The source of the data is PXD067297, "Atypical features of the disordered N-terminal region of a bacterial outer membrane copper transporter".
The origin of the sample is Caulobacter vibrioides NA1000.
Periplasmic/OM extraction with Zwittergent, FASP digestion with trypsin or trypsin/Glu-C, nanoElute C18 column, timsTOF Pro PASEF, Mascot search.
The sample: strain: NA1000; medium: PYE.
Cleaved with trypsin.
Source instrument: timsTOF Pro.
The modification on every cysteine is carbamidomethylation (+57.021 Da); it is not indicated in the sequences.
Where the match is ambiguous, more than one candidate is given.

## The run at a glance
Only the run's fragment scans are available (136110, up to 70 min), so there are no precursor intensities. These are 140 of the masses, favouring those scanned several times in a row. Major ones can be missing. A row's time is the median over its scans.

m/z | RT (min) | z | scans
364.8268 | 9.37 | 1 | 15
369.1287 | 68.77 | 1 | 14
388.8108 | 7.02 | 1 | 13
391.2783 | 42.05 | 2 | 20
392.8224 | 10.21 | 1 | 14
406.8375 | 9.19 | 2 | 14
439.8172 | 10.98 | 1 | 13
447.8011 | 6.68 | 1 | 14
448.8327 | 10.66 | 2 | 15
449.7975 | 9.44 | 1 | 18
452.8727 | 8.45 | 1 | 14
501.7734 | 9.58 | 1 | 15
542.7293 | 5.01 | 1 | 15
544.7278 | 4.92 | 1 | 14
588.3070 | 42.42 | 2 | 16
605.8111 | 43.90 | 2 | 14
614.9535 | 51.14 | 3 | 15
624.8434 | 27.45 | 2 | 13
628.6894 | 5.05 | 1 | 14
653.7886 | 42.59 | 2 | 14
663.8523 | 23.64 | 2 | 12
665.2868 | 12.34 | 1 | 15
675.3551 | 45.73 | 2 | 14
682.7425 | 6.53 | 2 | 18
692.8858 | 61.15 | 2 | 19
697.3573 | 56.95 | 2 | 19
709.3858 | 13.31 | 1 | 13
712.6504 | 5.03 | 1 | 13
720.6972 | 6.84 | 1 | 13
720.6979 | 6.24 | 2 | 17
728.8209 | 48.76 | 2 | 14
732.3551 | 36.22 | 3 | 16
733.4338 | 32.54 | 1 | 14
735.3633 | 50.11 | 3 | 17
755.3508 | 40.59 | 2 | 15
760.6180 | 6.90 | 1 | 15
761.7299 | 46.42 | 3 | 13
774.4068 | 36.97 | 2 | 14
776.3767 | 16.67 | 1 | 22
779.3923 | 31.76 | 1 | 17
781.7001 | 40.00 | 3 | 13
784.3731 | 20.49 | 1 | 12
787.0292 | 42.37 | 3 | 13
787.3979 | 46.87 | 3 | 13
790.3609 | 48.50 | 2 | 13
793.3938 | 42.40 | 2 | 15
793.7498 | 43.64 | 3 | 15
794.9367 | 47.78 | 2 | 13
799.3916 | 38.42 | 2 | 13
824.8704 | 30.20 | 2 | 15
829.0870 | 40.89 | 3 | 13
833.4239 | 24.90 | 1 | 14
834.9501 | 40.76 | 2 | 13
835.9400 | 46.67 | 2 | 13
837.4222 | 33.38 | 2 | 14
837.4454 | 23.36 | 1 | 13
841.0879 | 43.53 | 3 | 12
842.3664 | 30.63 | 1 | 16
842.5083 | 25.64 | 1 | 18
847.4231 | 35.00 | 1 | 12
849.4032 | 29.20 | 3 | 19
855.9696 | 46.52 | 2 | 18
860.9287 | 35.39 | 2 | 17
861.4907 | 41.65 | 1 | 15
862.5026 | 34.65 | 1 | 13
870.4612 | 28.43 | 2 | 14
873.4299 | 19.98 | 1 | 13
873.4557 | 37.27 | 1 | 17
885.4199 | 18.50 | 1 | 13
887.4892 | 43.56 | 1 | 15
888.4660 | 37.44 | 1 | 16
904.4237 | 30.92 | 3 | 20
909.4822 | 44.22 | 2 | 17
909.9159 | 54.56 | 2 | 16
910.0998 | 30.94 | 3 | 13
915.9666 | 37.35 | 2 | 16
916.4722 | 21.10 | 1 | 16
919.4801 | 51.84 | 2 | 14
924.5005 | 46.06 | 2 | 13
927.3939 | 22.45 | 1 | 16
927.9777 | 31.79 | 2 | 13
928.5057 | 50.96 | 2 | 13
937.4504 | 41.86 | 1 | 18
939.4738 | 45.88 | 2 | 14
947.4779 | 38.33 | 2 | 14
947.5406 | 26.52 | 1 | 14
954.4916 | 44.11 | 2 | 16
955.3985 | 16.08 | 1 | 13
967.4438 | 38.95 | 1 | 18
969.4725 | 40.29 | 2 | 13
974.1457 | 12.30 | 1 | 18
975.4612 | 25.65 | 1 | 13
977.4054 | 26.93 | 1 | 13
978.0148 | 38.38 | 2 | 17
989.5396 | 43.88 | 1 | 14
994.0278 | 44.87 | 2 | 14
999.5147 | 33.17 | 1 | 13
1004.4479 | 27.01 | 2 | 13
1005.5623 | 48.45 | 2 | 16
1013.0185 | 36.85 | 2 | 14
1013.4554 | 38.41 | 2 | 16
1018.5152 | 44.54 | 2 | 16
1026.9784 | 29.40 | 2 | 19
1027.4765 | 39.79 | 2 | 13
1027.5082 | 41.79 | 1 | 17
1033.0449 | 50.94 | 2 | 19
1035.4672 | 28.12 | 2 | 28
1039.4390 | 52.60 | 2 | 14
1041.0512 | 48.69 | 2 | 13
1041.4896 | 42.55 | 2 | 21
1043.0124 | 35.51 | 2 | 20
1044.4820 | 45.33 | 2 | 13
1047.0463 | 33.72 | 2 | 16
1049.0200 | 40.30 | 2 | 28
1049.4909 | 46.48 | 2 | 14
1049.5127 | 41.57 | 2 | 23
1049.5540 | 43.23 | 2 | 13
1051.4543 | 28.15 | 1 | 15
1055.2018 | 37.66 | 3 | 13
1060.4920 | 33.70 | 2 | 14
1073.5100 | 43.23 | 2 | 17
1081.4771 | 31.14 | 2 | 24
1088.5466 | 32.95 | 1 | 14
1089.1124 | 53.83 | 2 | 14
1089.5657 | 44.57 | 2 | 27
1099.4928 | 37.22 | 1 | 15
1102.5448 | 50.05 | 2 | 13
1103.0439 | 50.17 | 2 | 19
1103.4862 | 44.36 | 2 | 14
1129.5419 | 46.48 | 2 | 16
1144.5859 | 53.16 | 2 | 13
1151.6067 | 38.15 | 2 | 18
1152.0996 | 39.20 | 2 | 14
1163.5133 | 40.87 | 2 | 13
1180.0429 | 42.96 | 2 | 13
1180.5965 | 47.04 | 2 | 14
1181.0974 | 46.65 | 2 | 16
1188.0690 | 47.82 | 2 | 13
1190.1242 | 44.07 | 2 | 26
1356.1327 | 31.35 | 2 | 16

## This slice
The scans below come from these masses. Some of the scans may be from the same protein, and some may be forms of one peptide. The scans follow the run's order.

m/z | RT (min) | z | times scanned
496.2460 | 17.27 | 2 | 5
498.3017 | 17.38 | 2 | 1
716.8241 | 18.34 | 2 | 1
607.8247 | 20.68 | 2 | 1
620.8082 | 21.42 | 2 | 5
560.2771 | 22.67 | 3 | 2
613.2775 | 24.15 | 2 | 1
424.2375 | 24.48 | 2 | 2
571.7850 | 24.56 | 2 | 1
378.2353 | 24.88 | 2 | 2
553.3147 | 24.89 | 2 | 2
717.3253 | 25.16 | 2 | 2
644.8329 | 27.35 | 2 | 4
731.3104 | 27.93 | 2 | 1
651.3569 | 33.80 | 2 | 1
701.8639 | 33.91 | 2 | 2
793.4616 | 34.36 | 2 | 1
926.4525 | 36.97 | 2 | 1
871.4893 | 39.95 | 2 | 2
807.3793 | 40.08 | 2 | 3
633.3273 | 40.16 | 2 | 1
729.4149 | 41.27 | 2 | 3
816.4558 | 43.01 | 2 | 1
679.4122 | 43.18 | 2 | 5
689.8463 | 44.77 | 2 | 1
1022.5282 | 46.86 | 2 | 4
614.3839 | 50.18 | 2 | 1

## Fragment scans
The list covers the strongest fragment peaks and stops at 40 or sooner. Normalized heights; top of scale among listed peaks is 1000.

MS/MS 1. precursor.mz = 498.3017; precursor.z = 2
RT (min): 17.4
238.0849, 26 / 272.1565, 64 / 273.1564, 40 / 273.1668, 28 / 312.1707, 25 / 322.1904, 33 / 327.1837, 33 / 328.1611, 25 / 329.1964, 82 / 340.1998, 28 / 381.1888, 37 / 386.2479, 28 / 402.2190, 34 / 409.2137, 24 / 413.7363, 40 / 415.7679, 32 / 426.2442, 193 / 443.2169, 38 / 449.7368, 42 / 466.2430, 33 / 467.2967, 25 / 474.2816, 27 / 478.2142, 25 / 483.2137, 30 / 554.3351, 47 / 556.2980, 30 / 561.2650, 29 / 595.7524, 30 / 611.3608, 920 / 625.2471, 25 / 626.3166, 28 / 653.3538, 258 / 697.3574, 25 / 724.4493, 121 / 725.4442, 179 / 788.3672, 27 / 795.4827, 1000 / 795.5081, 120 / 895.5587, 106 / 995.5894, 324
Marked peaks:
329.1964  y3 +GPR
426.2442  y4 +P
554.3351  y5 +K
611.3608  y6 +G
795.4827  y8 +AI
272.1565  b3 +TVA
724.4493  b8
312.1707  y3-NH3
409.2137  y4-NH3
340.1998  int. GKPG
Call: TVAIGKPGPR - confident, 99%
Source protein: NAD/mycothiol-dependent formaldehyde dehydrogenase (CCNA_03124, A0A0H3CBH0)

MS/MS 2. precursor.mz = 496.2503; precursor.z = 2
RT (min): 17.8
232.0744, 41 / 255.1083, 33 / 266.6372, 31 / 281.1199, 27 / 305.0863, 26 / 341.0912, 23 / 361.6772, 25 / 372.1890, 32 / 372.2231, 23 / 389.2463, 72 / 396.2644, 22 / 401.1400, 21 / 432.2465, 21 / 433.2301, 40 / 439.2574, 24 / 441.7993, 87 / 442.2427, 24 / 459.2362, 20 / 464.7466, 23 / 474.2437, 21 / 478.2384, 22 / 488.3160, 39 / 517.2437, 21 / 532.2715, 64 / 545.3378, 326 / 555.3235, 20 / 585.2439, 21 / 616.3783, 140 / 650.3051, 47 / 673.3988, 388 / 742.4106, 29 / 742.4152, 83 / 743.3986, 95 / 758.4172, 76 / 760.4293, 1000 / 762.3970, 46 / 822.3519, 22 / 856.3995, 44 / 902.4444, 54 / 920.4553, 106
Marked peaks:
389.2463  y3 +ITR
488.3160  y4 +V
545.3378  y5 +G
616.3783  y6 +A
673.3988  y7 +G
760.4293  y8 +S
920.4553  y9 +C
232.0744  b2 +AC
372.2231  y3-NH3
742.4152  y8-H2O
743.3986  y8-NH3
902.4444  y9-H2O
585.2439  b7-H2O
Call: ACSGAGVITR - confident, 99%
Source protein: Uncharacterized protein (CCNA_00636, A0A0H3C692)

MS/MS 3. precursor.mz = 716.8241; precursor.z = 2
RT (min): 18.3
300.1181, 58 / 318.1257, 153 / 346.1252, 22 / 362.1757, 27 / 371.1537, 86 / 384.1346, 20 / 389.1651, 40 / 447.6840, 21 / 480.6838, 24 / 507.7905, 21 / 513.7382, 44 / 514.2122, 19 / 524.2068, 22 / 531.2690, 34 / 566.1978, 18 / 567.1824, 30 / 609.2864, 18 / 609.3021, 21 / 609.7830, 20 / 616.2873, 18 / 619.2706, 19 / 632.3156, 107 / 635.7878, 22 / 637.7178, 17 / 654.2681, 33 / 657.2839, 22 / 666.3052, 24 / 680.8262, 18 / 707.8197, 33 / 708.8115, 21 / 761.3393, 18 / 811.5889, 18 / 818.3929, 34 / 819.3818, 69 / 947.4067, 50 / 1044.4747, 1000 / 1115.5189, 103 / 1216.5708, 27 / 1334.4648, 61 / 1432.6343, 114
Marked peaks:
531.2690  y4
632.3156  y5 +T
818.3929  y7 +GE
947.4067  y8 +E
1044.4747  y9 +P
1115.5189  y10 +A
1216.5708  y11 +T
666.3052  y12^2 +D
318.1257  b3 +TDT
389.1651  b4 +A
513.7382  y9-H2O^2
657.2839  y12-H2O^2
300.1181  b3-H2O
371.1537  b4-H2O
654.2681  b7-H2O
707.8197  precursor-H2O^2
1432.6343  precursor
514.2122  int. PEGET
Call: TDTAPEGETPMQR - confident, 99%
Source protein: Uncharacterized protein (CCNA_01079, A0A0H3C8K8)

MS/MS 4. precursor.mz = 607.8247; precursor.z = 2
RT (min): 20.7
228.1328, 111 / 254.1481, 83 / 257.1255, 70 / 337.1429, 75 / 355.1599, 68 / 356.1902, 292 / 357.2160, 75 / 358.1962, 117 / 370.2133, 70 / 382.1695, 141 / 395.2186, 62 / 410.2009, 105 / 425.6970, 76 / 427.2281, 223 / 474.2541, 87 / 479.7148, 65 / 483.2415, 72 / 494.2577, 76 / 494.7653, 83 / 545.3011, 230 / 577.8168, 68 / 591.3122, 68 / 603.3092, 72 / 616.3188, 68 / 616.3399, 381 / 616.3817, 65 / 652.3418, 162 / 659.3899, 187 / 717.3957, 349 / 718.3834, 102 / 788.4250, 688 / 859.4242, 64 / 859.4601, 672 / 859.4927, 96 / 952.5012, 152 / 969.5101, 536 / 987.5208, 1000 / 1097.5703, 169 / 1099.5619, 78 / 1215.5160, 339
Marked peaks:
545.3011  y5
616.3399  y6 +A
717.3957  y7 +T
788.4250  y8 +A
859.4601  y9 +A
987.5208  y10 +Q
494.2577  y10^2
228.1328  b2 +VQ
356.1902  b3 +Q
427.2281  b4 +A
969.5101  b10
1097.5703  y11-H2O
410.2009  b4-NH3
652.3418  b7-H2O
257.1255  int. QQ
Call: VQQAATAADLAR - confident, 99%
Source protein: Uncharacterized protein (CCNA_00636, A0A0H3C692)

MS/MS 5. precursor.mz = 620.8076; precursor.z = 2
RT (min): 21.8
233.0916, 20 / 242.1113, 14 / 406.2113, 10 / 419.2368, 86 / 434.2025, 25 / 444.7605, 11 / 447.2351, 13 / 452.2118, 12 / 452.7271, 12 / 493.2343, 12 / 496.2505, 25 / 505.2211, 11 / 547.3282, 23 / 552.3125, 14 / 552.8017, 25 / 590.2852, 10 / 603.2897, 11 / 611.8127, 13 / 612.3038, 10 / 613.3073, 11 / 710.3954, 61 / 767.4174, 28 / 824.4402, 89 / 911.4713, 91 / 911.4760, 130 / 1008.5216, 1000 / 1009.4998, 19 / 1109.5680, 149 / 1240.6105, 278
Marked peaks:
1008.5216  y9
1109.5680  y10 +T
233.0916  b2 +MT
452.7271  y8-NH3^2
496.2505  y9-NH3^2
611.8127  precursor-H2O^2
612.3038  precursor-NH3^2
1240.6105  precursor
Call: MTSSHPPLTNR - tentative, 45%
Source protein: HTH tetR-type domain-containing protein (B7Z12_08095, A0A258D7U2), if the peptide is right

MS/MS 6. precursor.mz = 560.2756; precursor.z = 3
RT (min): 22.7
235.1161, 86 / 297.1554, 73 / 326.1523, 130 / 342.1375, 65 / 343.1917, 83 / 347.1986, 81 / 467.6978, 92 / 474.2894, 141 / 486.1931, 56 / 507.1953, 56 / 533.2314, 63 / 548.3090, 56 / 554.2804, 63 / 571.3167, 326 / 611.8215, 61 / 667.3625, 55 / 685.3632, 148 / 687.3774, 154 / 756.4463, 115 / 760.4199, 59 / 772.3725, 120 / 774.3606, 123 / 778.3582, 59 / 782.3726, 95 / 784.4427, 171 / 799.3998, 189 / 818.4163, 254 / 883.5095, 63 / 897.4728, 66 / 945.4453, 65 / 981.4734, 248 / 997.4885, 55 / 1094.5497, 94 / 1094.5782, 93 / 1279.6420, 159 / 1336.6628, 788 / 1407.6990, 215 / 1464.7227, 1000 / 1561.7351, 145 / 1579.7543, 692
Marked peaks:
347.1986  y3 +TAR
687.3774  y6 +KPD
818.4163  y7 +M
981.4734  y8 +Y
611.8215  y10^2 +QL
1279.6420  y11 +G
1336.6628  y12 +G
1407.6990  y13 +A
1464.7227  y14 +G
1579.7543  y15 +D
1561.7351  y15-H2O
554.2804  precursor-H2O^3
Call: VDGAGGQLYMKPDTAR - confident, 99%
Source protein: Chaperone protein ClpB (clpB, Q9A9T4)

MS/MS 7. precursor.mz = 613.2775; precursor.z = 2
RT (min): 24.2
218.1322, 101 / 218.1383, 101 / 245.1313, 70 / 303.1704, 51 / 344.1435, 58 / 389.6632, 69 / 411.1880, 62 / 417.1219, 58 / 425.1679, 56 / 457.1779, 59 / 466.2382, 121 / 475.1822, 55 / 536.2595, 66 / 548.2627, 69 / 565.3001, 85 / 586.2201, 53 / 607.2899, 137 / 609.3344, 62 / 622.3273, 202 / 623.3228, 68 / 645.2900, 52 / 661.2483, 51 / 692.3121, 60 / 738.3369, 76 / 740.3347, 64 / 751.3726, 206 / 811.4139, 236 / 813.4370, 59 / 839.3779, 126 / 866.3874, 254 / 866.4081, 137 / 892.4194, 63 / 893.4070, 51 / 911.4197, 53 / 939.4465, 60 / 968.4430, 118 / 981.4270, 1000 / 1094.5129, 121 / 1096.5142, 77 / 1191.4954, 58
Marked peaks:
565.3001  y4
622.3273  y5 +G
866.4081  y7 +Q(deam)D
981.4270  y8 +D
245.1313  b2 +FP
661.2483  b6
586.2201  b5-H2O
Call: FPDQ(deam)DGFDRK - doubtful, 30%
Source protein: 4-hydroxybenzoate 3-monooxygenase (CCNA_02487, A0A0H3CAS6), if the peptide is right

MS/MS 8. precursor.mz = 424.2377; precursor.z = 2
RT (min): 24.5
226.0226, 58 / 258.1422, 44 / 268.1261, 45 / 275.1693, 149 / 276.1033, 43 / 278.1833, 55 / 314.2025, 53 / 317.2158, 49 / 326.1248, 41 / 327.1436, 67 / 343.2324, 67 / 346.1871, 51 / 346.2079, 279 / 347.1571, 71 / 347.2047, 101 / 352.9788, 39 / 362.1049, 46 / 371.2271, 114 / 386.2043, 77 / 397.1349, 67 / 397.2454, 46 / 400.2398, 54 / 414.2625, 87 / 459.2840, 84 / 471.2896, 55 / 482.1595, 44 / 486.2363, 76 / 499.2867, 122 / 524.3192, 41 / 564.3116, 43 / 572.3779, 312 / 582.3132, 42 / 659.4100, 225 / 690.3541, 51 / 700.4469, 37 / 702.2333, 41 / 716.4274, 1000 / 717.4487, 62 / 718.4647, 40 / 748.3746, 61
Marked peaks:
275.1693  y3 +GAK
346.2079  y4 +A
459.2840  y5 +I
572.3779  y6 +L
659.4100  y7 +S
716.4274  y8 +G
276.1033  b3 +MGS
258.1422  y3-NH3
278.1833  y6-NH3^2
371.2271  int. GSLI
Call: MGSLIAGAK - confident, 99%
Source protein: Chaperone protein ClpB (clpB, Q9A9T4)

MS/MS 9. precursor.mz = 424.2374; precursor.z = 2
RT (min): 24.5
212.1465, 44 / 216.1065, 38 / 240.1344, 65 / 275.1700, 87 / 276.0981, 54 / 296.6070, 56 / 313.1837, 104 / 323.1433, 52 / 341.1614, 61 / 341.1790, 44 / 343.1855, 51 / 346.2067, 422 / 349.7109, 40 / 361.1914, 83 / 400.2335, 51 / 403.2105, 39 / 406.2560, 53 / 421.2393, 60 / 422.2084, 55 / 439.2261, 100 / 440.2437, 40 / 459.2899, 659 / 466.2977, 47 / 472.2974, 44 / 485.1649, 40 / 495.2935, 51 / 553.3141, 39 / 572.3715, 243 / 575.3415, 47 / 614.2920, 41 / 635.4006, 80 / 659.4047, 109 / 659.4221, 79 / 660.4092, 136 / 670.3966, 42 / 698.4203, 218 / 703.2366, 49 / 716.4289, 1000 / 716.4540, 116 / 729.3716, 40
Same precursor as scan 8 and at about the same time. Shared peaks include scan 8's b3, y3, y4, y5, y6, y7 and y8.
Marked peaks:
275.1700  y3 +GAK
346.2067  y4 +A
459.2899  y5 +I
572.3715  y6 +L
659.4047  y7 +S
716.4289  y8 +G
276.0981  b3 +MGS
698.4203  y8-H2O
349.7109  y8-H2O^2
313.1837  int. IAGA
Call: MGSLIAGAK - confident, 99%
Source protein: Chaperone protein ClpB (clpB, Q9A9T4)

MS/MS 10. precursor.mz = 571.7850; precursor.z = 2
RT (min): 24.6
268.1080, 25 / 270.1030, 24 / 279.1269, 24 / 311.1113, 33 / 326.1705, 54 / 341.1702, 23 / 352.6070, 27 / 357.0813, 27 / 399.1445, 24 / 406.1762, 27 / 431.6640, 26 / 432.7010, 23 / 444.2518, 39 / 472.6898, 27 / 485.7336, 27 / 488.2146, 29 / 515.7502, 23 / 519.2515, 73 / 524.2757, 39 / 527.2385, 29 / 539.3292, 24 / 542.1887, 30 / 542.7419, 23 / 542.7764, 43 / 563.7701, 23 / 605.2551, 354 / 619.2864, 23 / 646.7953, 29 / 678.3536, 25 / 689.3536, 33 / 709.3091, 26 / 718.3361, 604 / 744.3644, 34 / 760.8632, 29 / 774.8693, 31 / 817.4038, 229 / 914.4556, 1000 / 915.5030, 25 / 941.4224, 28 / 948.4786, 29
Marked peaks:
605.2551  y5
718.3361  y6 +I
817.4038  y7 +V
914.4556  y8 +P
326.1705  b3 +LDP
Call: LDPVIGRDEE - leaning, 80%
Source protein: Chaperone protein ClpB (clpB, Q9A9T4), if the peptide is right

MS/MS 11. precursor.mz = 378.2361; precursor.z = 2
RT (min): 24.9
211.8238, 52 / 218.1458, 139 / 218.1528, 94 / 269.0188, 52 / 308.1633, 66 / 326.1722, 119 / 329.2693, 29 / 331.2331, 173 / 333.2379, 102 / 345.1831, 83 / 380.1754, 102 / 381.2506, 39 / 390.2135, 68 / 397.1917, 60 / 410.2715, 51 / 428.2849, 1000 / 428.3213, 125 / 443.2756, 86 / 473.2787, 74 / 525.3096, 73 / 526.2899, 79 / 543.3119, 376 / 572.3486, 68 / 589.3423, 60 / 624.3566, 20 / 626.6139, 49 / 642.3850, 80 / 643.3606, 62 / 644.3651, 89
Marked peaks:
331.2331  y3 +IAK
428.2849  y4 +P
543.3119  y5 +D
642.3850  y6 +V
526.2899  y5-NH3
326.1722  int. DPI
Call: LVDPIAK - confident, 99%
Source protein: Chaperone protein ClpB (clpB, Q9A9T4)

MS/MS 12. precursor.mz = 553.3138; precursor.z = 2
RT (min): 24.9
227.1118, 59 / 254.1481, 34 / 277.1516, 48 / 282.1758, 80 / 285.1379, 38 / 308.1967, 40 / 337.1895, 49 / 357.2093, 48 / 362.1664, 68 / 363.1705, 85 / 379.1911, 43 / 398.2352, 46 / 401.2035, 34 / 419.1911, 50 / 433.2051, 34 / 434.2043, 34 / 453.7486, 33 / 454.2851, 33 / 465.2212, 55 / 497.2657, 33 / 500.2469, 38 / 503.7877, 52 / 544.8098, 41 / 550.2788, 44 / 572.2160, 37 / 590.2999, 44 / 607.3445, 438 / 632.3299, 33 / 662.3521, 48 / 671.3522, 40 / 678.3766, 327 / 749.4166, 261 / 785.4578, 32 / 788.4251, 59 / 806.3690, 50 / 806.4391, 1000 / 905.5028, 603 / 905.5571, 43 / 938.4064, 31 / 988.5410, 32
Marked peaks:
607.3445  y5
678.3766  y6 +A
749.4166  y7 +A
806.4391  y8 +G
905.5028  y9 +V
503.7877  y10^2 +T
357.2093  b4
788.4251  y8-H2O
988.5410  y10-H2O
282.1758  b3-H2O
544.8098  precursor-NH3^2
433.2051  int. APYT
Call: VTVGAAPYTVK - confident, 99%
Source protein: Uncharacterized protein (CCNA_00636, A0A0H3C692)

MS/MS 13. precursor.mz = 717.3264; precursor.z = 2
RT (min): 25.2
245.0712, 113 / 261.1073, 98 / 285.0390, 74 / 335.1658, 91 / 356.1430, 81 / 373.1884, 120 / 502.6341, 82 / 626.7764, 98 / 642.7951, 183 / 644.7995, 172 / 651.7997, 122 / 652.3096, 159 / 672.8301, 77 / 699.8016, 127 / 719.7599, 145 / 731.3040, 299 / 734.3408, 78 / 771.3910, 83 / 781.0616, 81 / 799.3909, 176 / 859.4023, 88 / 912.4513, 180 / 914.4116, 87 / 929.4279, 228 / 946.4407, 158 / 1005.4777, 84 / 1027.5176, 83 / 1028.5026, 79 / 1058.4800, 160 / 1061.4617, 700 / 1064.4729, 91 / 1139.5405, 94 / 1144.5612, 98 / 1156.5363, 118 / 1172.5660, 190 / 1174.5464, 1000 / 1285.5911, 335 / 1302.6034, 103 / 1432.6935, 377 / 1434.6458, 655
Marked peaks:
731.3040  y6
859.4023  y7 +K
946.4407  y8 +S
1061.4617  y9 +D
1174.5464  y10 +I
1302.6034  y11 +Q
651.7997  y11^2
373.1884  b3 +MQI
929.4279  b8
1058.4800  b9 +E
1156.5363  y10-H2O
1285.5911  y11-NH3
642.7951  y11-H2O^2
356.1430  int. PEE
Call: MQIDSKPEELDE - confident, 99%
Source protein: Chaperone protein ClpB (clpB, Q9A9T4)

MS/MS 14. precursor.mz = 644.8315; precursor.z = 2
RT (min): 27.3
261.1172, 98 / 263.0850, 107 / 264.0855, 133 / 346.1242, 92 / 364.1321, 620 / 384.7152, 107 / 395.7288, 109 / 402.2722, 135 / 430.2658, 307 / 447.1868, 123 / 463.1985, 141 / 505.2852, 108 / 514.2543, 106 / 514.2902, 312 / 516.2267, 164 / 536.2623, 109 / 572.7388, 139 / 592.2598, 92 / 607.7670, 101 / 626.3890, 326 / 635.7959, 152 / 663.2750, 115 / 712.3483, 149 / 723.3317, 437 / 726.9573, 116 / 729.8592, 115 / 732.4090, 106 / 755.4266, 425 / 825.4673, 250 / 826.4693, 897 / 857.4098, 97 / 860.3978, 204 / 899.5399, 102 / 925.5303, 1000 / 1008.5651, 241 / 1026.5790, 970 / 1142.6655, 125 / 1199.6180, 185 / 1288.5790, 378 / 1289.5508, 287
Marked peaks:
263.0850  y2 +DE
364.1321  y3 +T
463.1985  y4 +V
663.2750  y6 +EA
430.2658  b4
626.3890  b6 +PV
755.4266  b7 +E
826.4693  b8 +A
925.5303  b9 +V
1026.5790  b10 +T
346.1242  y3-H2O
516.2267  y5-H2O
1008.5651  b10-H2O
505.2852  b10-NH3^2
402.2722  a4
Call: KISTPVEAVTDE - confident, 99%
Source protein: Peptide deformylase (def, B8GYE3)

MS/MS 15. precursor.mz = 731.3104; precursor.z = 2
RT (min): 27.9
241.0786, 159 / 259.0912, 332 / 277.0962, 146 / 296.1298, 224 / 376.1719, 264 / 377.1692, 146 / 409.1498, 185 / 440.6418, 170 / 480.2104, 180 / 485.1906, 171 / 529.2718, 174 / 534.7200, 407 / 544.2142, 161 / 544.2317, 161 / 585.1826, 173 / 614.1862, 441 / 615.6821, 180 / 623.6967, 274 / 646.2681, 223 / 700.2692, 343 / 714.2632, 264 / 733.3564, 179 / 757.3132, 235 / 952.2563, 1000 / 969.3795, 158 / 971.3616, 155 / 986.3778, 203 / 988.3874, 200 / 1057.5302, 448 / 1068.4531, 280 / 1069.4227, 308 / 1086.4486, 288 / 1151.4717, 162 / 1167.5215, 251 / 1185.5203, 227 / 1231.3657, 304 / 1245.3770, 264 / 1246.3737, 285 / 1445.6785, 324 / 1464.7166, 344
Marked peaks:
376.1719  y3 +VEE
1167.5215  y10
409.1498  b3 +YMN
700.2692  b5 +YQ
1086.4486  b9
1185.5203  b10 +V
259.0912  y2-H2O
277.0962  b2-H2O
969.3795  b8-H2O
1068.4531  b9-H2O
1069.4227  b9-NH3
Call: YMNYQGETVVEE - leaning, 80%
Source protein: Peptide deformylase (def, B8GYE3), if the peptide is right

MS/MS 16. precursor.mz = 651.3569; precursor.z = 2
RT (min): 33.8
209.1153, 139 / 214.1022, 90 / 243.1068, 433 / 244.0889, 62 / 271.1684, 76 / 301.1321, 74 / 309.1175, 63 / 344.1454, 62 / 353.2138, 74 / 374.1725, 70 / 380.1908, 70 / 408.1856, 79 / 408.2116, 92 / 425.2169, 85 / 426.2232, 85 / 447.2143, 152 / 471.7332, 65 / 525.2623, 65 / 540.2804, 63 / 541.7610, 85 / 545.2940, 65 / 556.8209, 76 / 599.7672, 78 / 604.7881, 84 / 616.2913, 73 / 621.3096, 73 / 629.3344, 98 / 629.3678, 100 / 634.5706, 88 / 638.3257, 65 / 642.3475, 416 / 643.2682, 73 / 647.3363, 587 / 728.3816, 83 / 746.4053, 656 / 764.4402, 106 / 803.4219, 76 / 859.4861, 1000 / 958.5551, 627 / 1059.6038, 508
Marked peaks:
447.2143  y5
647.3363  y7 +SL
746.4053  y8 +V
859.4861  y9 +L
958.5551  y10 +V
1059.6038  y11 +T
243.1068  b3 +NGA
629.3344  y7-H2O
728.3816  y8-H2O
556.8209  y12-H2O^2
425.2169  b5-H2O
642.3475  precursor-H2O^2
Call: NGATVLVSLDGAGK - fairly confident, 90%
Source protein: Uncharacterized protein (CCNA_00636, A0A0H3C692)

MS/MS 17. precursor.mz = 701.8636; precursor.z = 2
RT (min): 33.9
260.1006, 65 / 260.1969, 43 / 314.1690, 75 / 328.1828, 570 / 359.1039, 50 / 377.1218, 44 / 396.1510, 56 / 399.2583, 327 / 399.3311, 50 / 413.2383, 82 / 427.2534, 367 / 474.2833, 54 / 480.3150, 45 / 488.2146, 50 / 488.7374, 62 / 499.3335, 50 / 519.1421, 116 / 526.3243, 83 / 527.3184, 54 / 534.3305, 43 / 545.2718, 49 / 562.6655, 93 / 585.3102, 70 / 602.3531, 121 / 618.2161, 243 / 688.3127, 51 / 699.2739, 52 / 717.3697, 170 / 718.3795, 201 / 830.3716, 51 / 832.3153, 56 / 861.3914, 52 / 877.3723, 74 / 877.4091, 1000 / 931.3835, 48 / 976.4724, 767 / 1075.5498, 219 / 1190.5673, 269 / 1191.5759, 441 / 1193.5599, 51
Marked peaks:
260.1969  y2 +IK
474.2833  y4 +DV
602.3531  y5 +Q
717.3697  y6 +D
877.4091  y7 +C
976.4724  y8 +V
488.7374  y8^2
1075.5498  y9 +V
1190.5673  y10 +D
328.1828  b3 +VLD
427.2534  b4 +V
526.3243  b5 +V
399.2583  a4
314.1690  int. DVV
Call: VLDVVCDQDVIK - confident, 99%
Source protein: Uncharacterized protein (CCNA_00636, A0A0H3C692)

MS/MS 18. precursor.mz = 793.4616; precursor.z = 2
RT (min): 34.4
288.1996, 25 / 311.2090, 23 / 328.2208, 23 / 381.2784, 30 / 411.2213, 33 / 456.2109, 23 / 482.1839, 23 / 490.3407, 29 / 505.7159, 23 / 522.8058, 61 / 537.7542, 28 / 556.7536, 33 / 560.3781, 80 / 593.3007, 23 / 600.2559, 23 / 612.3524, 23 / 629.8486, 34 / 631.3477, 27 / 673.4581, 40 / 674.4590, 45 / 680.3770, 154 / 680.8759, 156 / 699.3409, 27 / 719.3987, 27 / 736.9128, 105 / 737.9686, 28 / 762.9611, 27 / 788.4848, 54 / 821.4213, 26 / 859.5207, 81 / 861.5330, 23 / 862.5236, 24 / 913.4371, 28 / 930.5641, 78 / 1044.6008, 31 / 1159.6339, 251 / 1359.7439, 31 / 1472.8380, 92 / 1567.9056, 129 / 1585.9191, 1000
Marked peaks:
560.3781  y5
673.4581  y6 +L
788.4848  y7 +D
859.5207  y8 +A
930.5641  y9 +A
1044.6008  y10 +N
522.8058  y10^2
1159.6339  y11 +D
629.8486  y12^2 +V
1359.7439  y13 +T
680.3770  y13^2
1472.8380  y14 +L
736.9128  y14^2
328.2208  b3 +ILT
1585.9191  precursor
680.8759  y13^2 13C
Call: ILTVDNAADLATLKK - confident, 99%
Source protein: Peptide deformylase (def, B8GYE3)

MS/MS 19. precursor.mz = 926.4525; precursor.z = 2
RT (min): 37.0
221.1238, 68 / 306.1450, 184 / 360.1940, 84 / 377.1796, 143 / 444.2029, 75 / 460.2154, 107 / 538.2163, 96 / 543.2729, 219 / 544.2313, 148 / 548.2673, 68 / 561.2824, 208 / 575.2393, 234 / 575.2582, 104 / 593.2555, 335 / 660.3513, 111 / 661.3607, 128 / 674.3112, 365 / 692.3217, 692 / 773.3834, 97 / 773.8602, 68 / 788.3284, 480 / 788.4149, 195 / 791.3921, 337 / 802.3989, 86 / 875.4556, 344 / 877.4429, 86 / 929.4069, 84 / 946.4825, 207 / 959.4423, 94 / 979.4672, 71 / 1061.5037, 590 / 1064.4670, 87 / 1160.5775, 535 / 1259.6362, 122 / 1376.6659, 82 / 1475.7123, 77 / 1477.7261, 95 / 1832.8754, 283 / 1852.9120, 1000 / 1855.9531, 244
Marked peaks:
561.2824  y5
660.3513  y6 +V
788.4149  y7 +Q
875.4556  y8 +S
946.4825  y9 +A
1061.5037  y10 +D
1160.5775  y11 +V
1259.6362  y12 +V
1475.7123  y14 +TD
802.3989  y16^2 +GA
306.1450  b3 +TFG
377.1796  b4 +A
593.2555  b6 +TD
692.3217  b7 +V
791.3921  b8 +V
543.2729  y5-H2O
460.2154  b5-H2O
575.2393  b6-H2O
674.3112  b7-H2O
773.3834  b8-H2O
959.4423  b10-H2O
Call: TFGATDVVDASQVDDIAK - confident, 99%
Source protein: NAD/mycothiol-dependent formaldehyde dehydrogenase (CCNA_03124, A0A0H3CBH0)

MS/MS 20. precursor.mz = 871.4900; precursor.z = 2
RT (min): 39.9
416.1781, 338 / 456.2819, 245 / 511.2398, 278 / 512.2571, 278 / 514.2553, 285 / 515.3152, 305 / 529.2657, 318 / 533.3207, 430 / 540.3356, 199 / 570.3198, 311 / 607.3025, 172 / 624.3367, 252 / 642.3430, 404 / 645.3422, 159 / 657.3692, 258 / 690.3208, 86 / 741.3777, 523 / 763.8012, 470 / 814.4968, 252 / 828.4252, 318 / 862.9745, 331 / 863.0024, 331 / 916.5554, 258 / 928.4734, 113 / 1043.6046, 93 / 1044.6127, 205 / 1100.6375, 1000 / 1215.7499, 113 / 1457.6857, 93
Marked peaks:
515.3152  y5
814.4968  y8 +VTV
1043.6046  y10 +QT
1100.6375  y11 +G
416.1781  b4
529.2657  b5 +L
642.3430  b6 +I
928.4734  b9 +GQT
624.3367  b6-H2O
862.9745  precursor-NH3^2
456.2819  int. QTLI
Call: ADQTLIGQTVTVTGPLK - fairly confident, 90%
Source protein: Phosphate transport system permease protein PstA (pstA, A0A0H3C480)

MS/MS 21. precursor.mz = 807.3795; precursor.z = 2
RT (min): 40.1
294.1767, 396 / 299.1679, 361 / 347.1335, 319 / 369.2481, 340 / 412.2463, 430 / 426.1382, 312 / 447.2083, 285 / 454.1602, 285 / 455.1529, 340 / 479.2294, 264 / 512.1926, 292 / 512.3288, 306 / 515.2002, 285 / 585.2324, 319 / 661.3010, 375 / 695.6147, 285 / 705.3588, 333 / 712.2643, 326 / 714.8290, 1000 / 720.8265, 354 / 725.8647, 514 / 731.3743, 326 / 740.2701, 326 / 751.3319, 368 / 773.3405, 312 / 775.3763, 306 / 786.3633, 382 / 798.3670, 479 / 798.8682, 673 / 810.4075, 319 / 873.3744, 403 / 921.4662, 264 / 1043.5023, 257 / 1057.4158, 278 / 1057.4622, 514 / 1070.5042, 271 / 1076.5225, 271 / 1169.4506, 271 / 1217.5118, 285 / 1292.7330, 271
Marked peaks: no assignments
Call: unknown

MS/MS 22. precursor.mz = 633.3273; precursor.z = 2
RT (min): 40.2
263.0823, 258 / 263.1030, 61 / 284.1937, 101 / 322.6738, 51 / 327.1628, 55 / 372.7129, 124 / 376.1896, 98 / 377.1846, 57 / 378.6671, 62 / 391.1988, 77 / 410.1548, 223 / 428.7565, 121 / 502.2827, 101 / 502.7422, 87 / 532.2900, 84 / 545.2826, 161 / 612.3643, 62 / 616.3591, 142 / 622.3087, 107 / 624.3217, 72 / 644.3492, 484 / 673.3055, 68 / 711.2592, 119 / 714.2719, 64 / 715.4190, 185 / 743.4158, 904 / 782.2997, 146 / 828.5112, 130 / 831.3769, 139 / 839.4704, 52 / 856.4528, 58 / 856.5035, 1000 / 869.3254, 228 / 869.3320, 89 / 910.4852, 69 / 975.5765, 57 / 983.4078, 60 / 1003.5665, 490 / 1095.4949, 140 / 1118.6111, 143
Marked peaks:
263.0823  y2 +DE
410.1548  y3 +F
622.3087  y5 +VL
545.2826  b4
644.3492  b5 +V
322.6738  b5^2
743.4158  b6 +V
856.5035  b7 +L
428.7565  b7^2
1003.5665  b8 +F
502.2827  b8^2
1118.6111  b9 +D
839.4704  b7-NH3
616.3591  a5
715.4190  a6
828.5112  a7
975.5765  a8
624.3217  precursor-H2O^2
263.1030  int. FD
391.1988  int. YQV
Call: RPYQVVLFDE - confident, 99%
Source protein: Chaperone protein ClpB (clpB, Q9A9T4)

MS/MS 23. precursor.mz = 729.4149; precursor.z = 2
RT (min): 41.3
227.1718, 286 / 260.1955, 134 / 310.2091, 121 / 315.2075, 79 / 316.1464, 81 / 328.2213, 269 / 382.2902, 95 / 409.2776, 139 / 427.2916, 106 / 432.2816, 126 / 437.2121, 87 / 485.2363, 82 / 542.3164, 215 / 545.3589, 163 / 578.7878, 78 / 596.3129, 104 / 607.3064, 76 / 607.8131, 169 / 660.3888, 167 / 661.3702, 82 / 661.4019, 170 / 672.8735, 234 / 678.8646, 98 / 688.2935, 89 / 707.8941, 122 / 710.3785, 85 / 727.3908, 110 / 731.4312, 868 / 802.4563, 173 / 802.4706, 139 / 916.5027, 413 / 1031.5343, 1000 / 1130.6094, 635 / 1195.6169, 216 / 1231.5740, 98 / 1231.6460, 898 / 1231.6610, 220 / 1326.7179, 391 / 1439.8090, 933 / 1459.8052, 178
Against scan 18, the neutral mass is about 128.09 Da lighter. Recurring here: scan 18's b3. Moved by the same mass: that scan's y5 to 432.2816 (y4 here), y6 to 545.3589 (y5 here), y7 to 660.3888 (y6 here), y8 to 731.4312 (y7 here), y9 to 802.4706 (y8 here).
Marked peaks:
260.1955  y2 +LK
432.2816  y4 +AT
545.3589  y5 +L
660.3888  y6 +D
731.4312  y7 +A
802.4706  y8 +A
916.5027  y9 +N
1031.5343  y10 +D
1130.6094  y11 +V
1231.6460  y12 +T
672.8735  y13^2 +L
227.1718  b2 +IL
328.2213  b3 +T
427.2916  b4 +V
542.3164  b5 +D
727.3908  b7 +NA
607.8131  y12-NH3^2
1326.7179  y13-H2O
310.2091  b3-H2O
409.2776  b4-H2O
710.3785  b7-NH3
316.1464  int. TVD
Call: ILTVDNAADLATLK - confident, 99%
Source protein: Peptide deformylase (def, B8GYE3)

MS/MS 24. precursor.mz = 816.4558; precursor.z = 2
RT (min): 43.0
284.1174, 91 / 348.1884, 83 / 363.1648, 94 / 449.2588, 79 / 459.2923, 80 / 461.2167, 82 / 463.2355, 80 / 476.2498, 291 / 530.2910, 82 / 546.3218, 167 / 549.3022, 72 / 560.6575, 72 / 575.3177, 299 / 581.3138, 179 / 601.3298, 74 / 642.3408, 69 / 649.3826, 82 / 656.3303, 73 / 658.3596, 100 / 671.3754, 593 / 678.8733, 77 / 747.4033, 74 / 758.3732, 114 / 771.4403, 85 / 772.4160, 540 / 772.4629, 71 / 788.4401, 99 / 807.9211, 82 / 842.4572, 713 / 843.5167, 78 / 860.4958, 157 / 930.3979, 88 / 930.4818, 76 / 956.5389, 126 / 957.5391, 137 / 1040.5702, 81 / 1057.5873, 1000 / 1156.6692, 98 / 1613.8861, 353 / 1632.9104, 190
Marked peaks:
459.2923  y4
671.3754  y6 +PD
772.4160  y7 +T
956.5389  y9 +LA
1057.5873  y10 +T
1156.6692  y11 +V
348.1884  b3 +LFS
476.2498  b5 +GA
575.3177  b6 +V
860.4958  b9 +TLA
658.3596  b7-H2O
771.4403  b8-H2O
1040.5702  b11-H2O
363.1648  int. FSGA
957.5391  y9 13C
Call: LFSGAVTLATPDQLAK - fairly confident, 90%
Source protein: Di-/tripeptide transporter (CCNA_03524, A0A0H3CBT4)

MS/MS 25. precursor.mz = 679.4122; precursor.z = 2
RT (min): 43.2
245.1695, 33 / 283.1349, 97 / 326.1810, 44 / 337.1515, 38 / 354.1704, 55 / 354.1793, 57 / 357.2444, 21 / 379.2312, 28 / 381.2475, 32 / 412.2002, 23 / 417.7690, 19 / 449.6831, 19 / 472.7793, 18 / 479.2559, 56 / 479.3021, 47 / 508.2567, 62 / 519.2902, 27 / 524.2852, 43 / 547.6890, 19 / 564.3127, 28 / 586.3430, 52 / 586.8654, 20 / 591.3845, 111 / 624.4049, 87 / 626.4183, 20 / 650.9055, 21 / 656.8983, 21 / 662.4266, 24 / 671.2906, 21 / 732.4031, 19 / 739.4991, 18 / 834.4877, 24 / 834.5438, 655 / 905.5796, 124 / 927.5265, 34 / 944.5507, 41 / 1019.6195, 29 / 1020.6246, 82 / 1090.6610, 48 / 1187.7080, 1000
Marked peaks:
357.2444  y3 +LPK
624.4049  y6 +PAV
834.5438  y8 +PL
417.7690  y8^2
905.5796  y9 +A
1019.6195  y10 +N
1090.6610  y11 +A
1187.7080  y12 +P
650.9055  y13^2 +L
524.2852  b6
379.2312  int. APLP
381.2475  int. LPAV
564.3127  int. PANAPL
591.3845  int. PLPAVL
Call: GLPANAPLPAVLPK - confident, 99%
Source protein: Di-/tripeptide transporter (CCNA_03524, A0A0H3CBT4)

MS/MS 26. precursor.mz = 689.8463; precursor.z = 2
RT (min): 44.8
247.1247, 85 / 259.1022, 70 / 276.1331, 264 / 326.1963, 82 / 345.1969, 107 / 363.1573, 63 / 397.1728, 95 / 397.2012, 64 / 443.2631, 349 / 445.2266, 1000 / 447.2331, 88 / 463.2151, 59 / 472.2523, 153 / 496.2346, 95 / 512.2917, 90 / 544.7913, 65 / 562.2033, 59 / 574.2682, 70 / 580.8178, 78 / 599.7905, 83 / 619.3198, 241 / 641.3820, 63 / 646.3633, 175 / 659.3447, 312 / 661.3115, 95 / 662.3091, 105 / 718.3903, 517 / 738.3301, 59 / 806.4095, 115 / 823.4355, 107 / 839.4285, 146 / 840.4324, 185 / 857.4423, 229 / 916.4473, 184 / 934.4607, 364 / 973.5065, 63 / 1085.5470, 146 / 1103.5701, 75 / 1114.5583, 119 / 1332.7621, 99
Marked peaks:
247.1247  y2 +VE
445.2266  y4 +PT
574.2682  y5 +E
276.1331  b2 +FQ
472.2523  b4 +PV
619.3198  b5 +F
718.3903  b6 +V
934.4607  b8 +SE
1085.5470  y10-H2O
916.4473  b8-H2O
1114.5583  b10-H2O
443.2631  int. PVFV
463.2151  int. FVSE
Call: FQPVFVSEPTVE - confident, 99%
Source protein: Chaperone protein ClpB (clpB, Q9A9T4)

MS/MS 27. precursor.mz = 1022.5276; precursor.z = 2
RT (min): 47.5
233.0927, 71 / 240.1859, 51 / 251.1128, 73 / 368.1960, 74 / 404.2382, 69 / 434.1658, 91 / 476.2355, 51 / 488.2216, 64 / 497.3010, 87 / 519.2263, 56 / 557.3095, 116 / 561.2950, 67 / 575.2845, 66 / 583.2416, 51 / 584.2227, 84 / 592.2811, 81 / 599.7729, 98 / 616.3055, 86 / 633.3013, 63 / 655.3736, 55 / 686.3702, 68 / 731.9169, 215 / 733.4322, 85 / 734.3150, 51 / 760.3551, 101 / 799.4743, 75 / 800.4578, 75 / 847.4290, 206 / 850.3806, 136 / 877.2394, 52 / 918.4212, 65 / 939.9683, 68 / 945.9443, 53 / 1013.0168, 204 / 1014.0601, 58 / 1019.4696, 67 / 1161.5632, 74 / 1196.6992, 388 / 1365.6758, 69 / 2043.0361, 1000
Marked peaks:
557.3095  y5
731.9169  y15^2
233.0927  b2 +TM
1019.4696  b10
1161.5632  b12 +AA
Call: TMYDAPGIGLAAVQVGEPVR - tentative, 50%
Source protein: Peptide deformylase (def, B8GYE3), if the peptide is right

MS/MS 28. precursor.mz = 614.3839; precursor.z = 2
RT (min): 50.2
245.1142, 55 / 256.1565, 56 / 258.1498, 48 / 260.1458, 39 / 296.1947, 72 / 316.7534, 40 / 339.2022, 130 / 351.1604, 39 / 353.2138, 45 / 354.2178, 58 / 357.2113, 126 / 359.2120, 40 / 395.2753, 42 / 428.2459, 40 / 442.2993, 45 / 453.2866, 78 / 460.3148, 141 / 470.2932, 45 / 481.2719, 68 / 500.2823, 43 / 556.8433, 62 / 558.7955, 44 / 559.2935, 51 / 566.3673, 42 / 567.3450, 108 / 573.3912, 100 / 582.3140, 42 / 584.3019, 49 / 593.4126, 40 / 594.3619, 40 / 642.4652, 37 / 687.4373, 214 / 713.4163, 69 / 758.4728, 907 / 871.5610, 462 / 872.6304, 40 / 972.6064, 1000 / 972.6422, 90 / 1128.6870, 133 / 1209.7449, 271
Marked peaks:
460.3148  y4
573.3912  y5 +L
687.4373  y6 +N
758.4728  y7 +A
871.5610  y8 +I
972.6064  y9 +T
1128.6870  y11 +GV
357.2113  b4
470.2932  b5 +I
442.2993  y4-H2O
339.2022  b4-H2O
428.2459  int. NLSI
Call: VGVTIANLSILK - confident, 99%
Source protein: Cro/CI-family transcriptional regulator (CCNA_00149, A0A0H3C636)

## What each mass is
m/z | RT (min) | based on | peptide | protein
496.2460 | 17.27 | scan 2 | ACSGAGVITR | Uncharacterized protein (A0A0H3C692)
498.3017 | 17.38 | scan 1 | TVAIGKPGPR | NAD/mycothiol-dependent formaldehyde dehydrogenase (A0A0H3CBH0)
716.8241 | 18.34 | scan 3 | TDTAPEGETPMQR | Uncharacterized protein (A0A0H3C8K8)
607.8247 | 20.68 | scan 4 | VQQAATAADLAR | Uncharacterized protein (A0A0H3C692)
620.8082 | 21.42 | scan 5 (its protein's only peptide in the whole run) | MTSSHPPLTNR (only a guess) | HTH tetR-type domain-containing protein (A0A258D7U2), if the peptide is right (rests on one peptide)
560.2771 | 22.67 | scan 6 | VDGAGGQLYMKPDTAR | clpB
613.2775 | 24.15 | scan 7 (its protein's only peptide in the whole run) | FPDQ(deam)DGFDRK (only a guess) | 4-hydroxybenzoate 3-monooxygenase (A0A0H3CAS6), if the peptide is right (rests on one peptide)
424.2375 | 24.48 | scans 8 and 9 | MGSLIAGAK | clpB
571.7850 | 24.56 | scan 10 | LDPVIGRDEE (uncertain) | clpB, if the peptide is right
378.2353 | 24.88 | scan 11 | LVDPIAK | clpB
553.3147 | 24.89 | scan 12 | VTVGAAPYTVK | Uncharacterized protein (A0A0H3C692)
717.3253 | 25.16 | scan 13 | MQIDSKPEELDE | clpB
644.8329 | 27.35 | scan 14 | KISTPVEAVTDE | def
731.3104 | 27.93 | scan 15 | YMNYQGETVVEE (uncertain) | def, if the peptide is right
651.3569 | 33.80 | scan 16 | NGATVLVSLDGAGK | Uncharacterized protein (A0A0H3C692)
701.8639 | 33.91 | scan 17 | VLDVVCDQDVIK | Uncharacterized protein (A0A0H3C692)
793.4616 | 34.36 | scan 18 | ILTVDNAADLATLKK | def
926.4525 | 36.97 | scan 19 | TFGATDVVDASQVDDIAK | NAD/mycothiol-dependent formaldehyde dehydrogenase (A0A0H3CBH0)
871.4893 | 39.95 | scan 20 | ADQTLIGQTVTVTGPLK | pstA
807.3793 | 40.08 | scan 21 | not assigned | -
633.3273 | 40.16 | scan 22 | RPYQVVLFDE | clpB
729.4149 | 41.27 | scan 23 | ILTVDNAADLATLK | def
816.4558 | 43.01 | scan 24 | LFSGAVTLATPDQLAK | Di-/tripeptide transporter (A0A0H3CBT4)
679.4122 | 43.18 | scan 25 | GLPANAPLPAVLPK | Di-/tripeptide transporter (A0A0H3CBT4)
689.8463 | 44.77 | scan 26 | FQPVFVSEPTVE | clpB
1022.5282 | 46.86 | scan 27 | TMYDAPGIGLAAVQVGEPVR (uncertain) | def, if the peptide is right
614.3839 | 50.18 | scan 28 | VGVTIANLSILK | Cro/CI-family transcriptional regulator (A0A0H3C636)

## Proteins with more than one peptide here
- Scans 1 and 19: 2 peptides of NAD/mycothiol-dependent formaldehyde dehydrogenase (CCNA_03124, A0A0H3CBH0). These scans cover residues 17-26 and 227-244 of its 366 residues.
- Scans 2, 4, 12, 16 and 17: 5 peptides of Uncharacterized protein (CCNA_00636, A0A0H3C692). These scans cover residues 25-34, 56-67, 70-94 and 235-246 of its 283 residues.
- Scans 6, 8, 9, 11, 13, 22 and 26: 6 peptides of Chaperone protein ClpB (clpB, Q9A9T4). These scans cover residues 74-89, 242-250, 333-344, 403-414, 667-676 and 823-829 of its 859 residues. Scan 10 may belong here too.
- Scans 14, 18 and 23: 3 peptides of Peptide deformylase (def, B8GYE3). These scans cover residues 6-31 of its 173 residues. Scans 15 and 27 may belong here too.
- Scans 24 and 25: 2 peptides of Di-/tripeptide transporter (CCNA_03524, A0A0H3CBT4). These scans cover residues 167-180 and 408-423 of its 626 residues.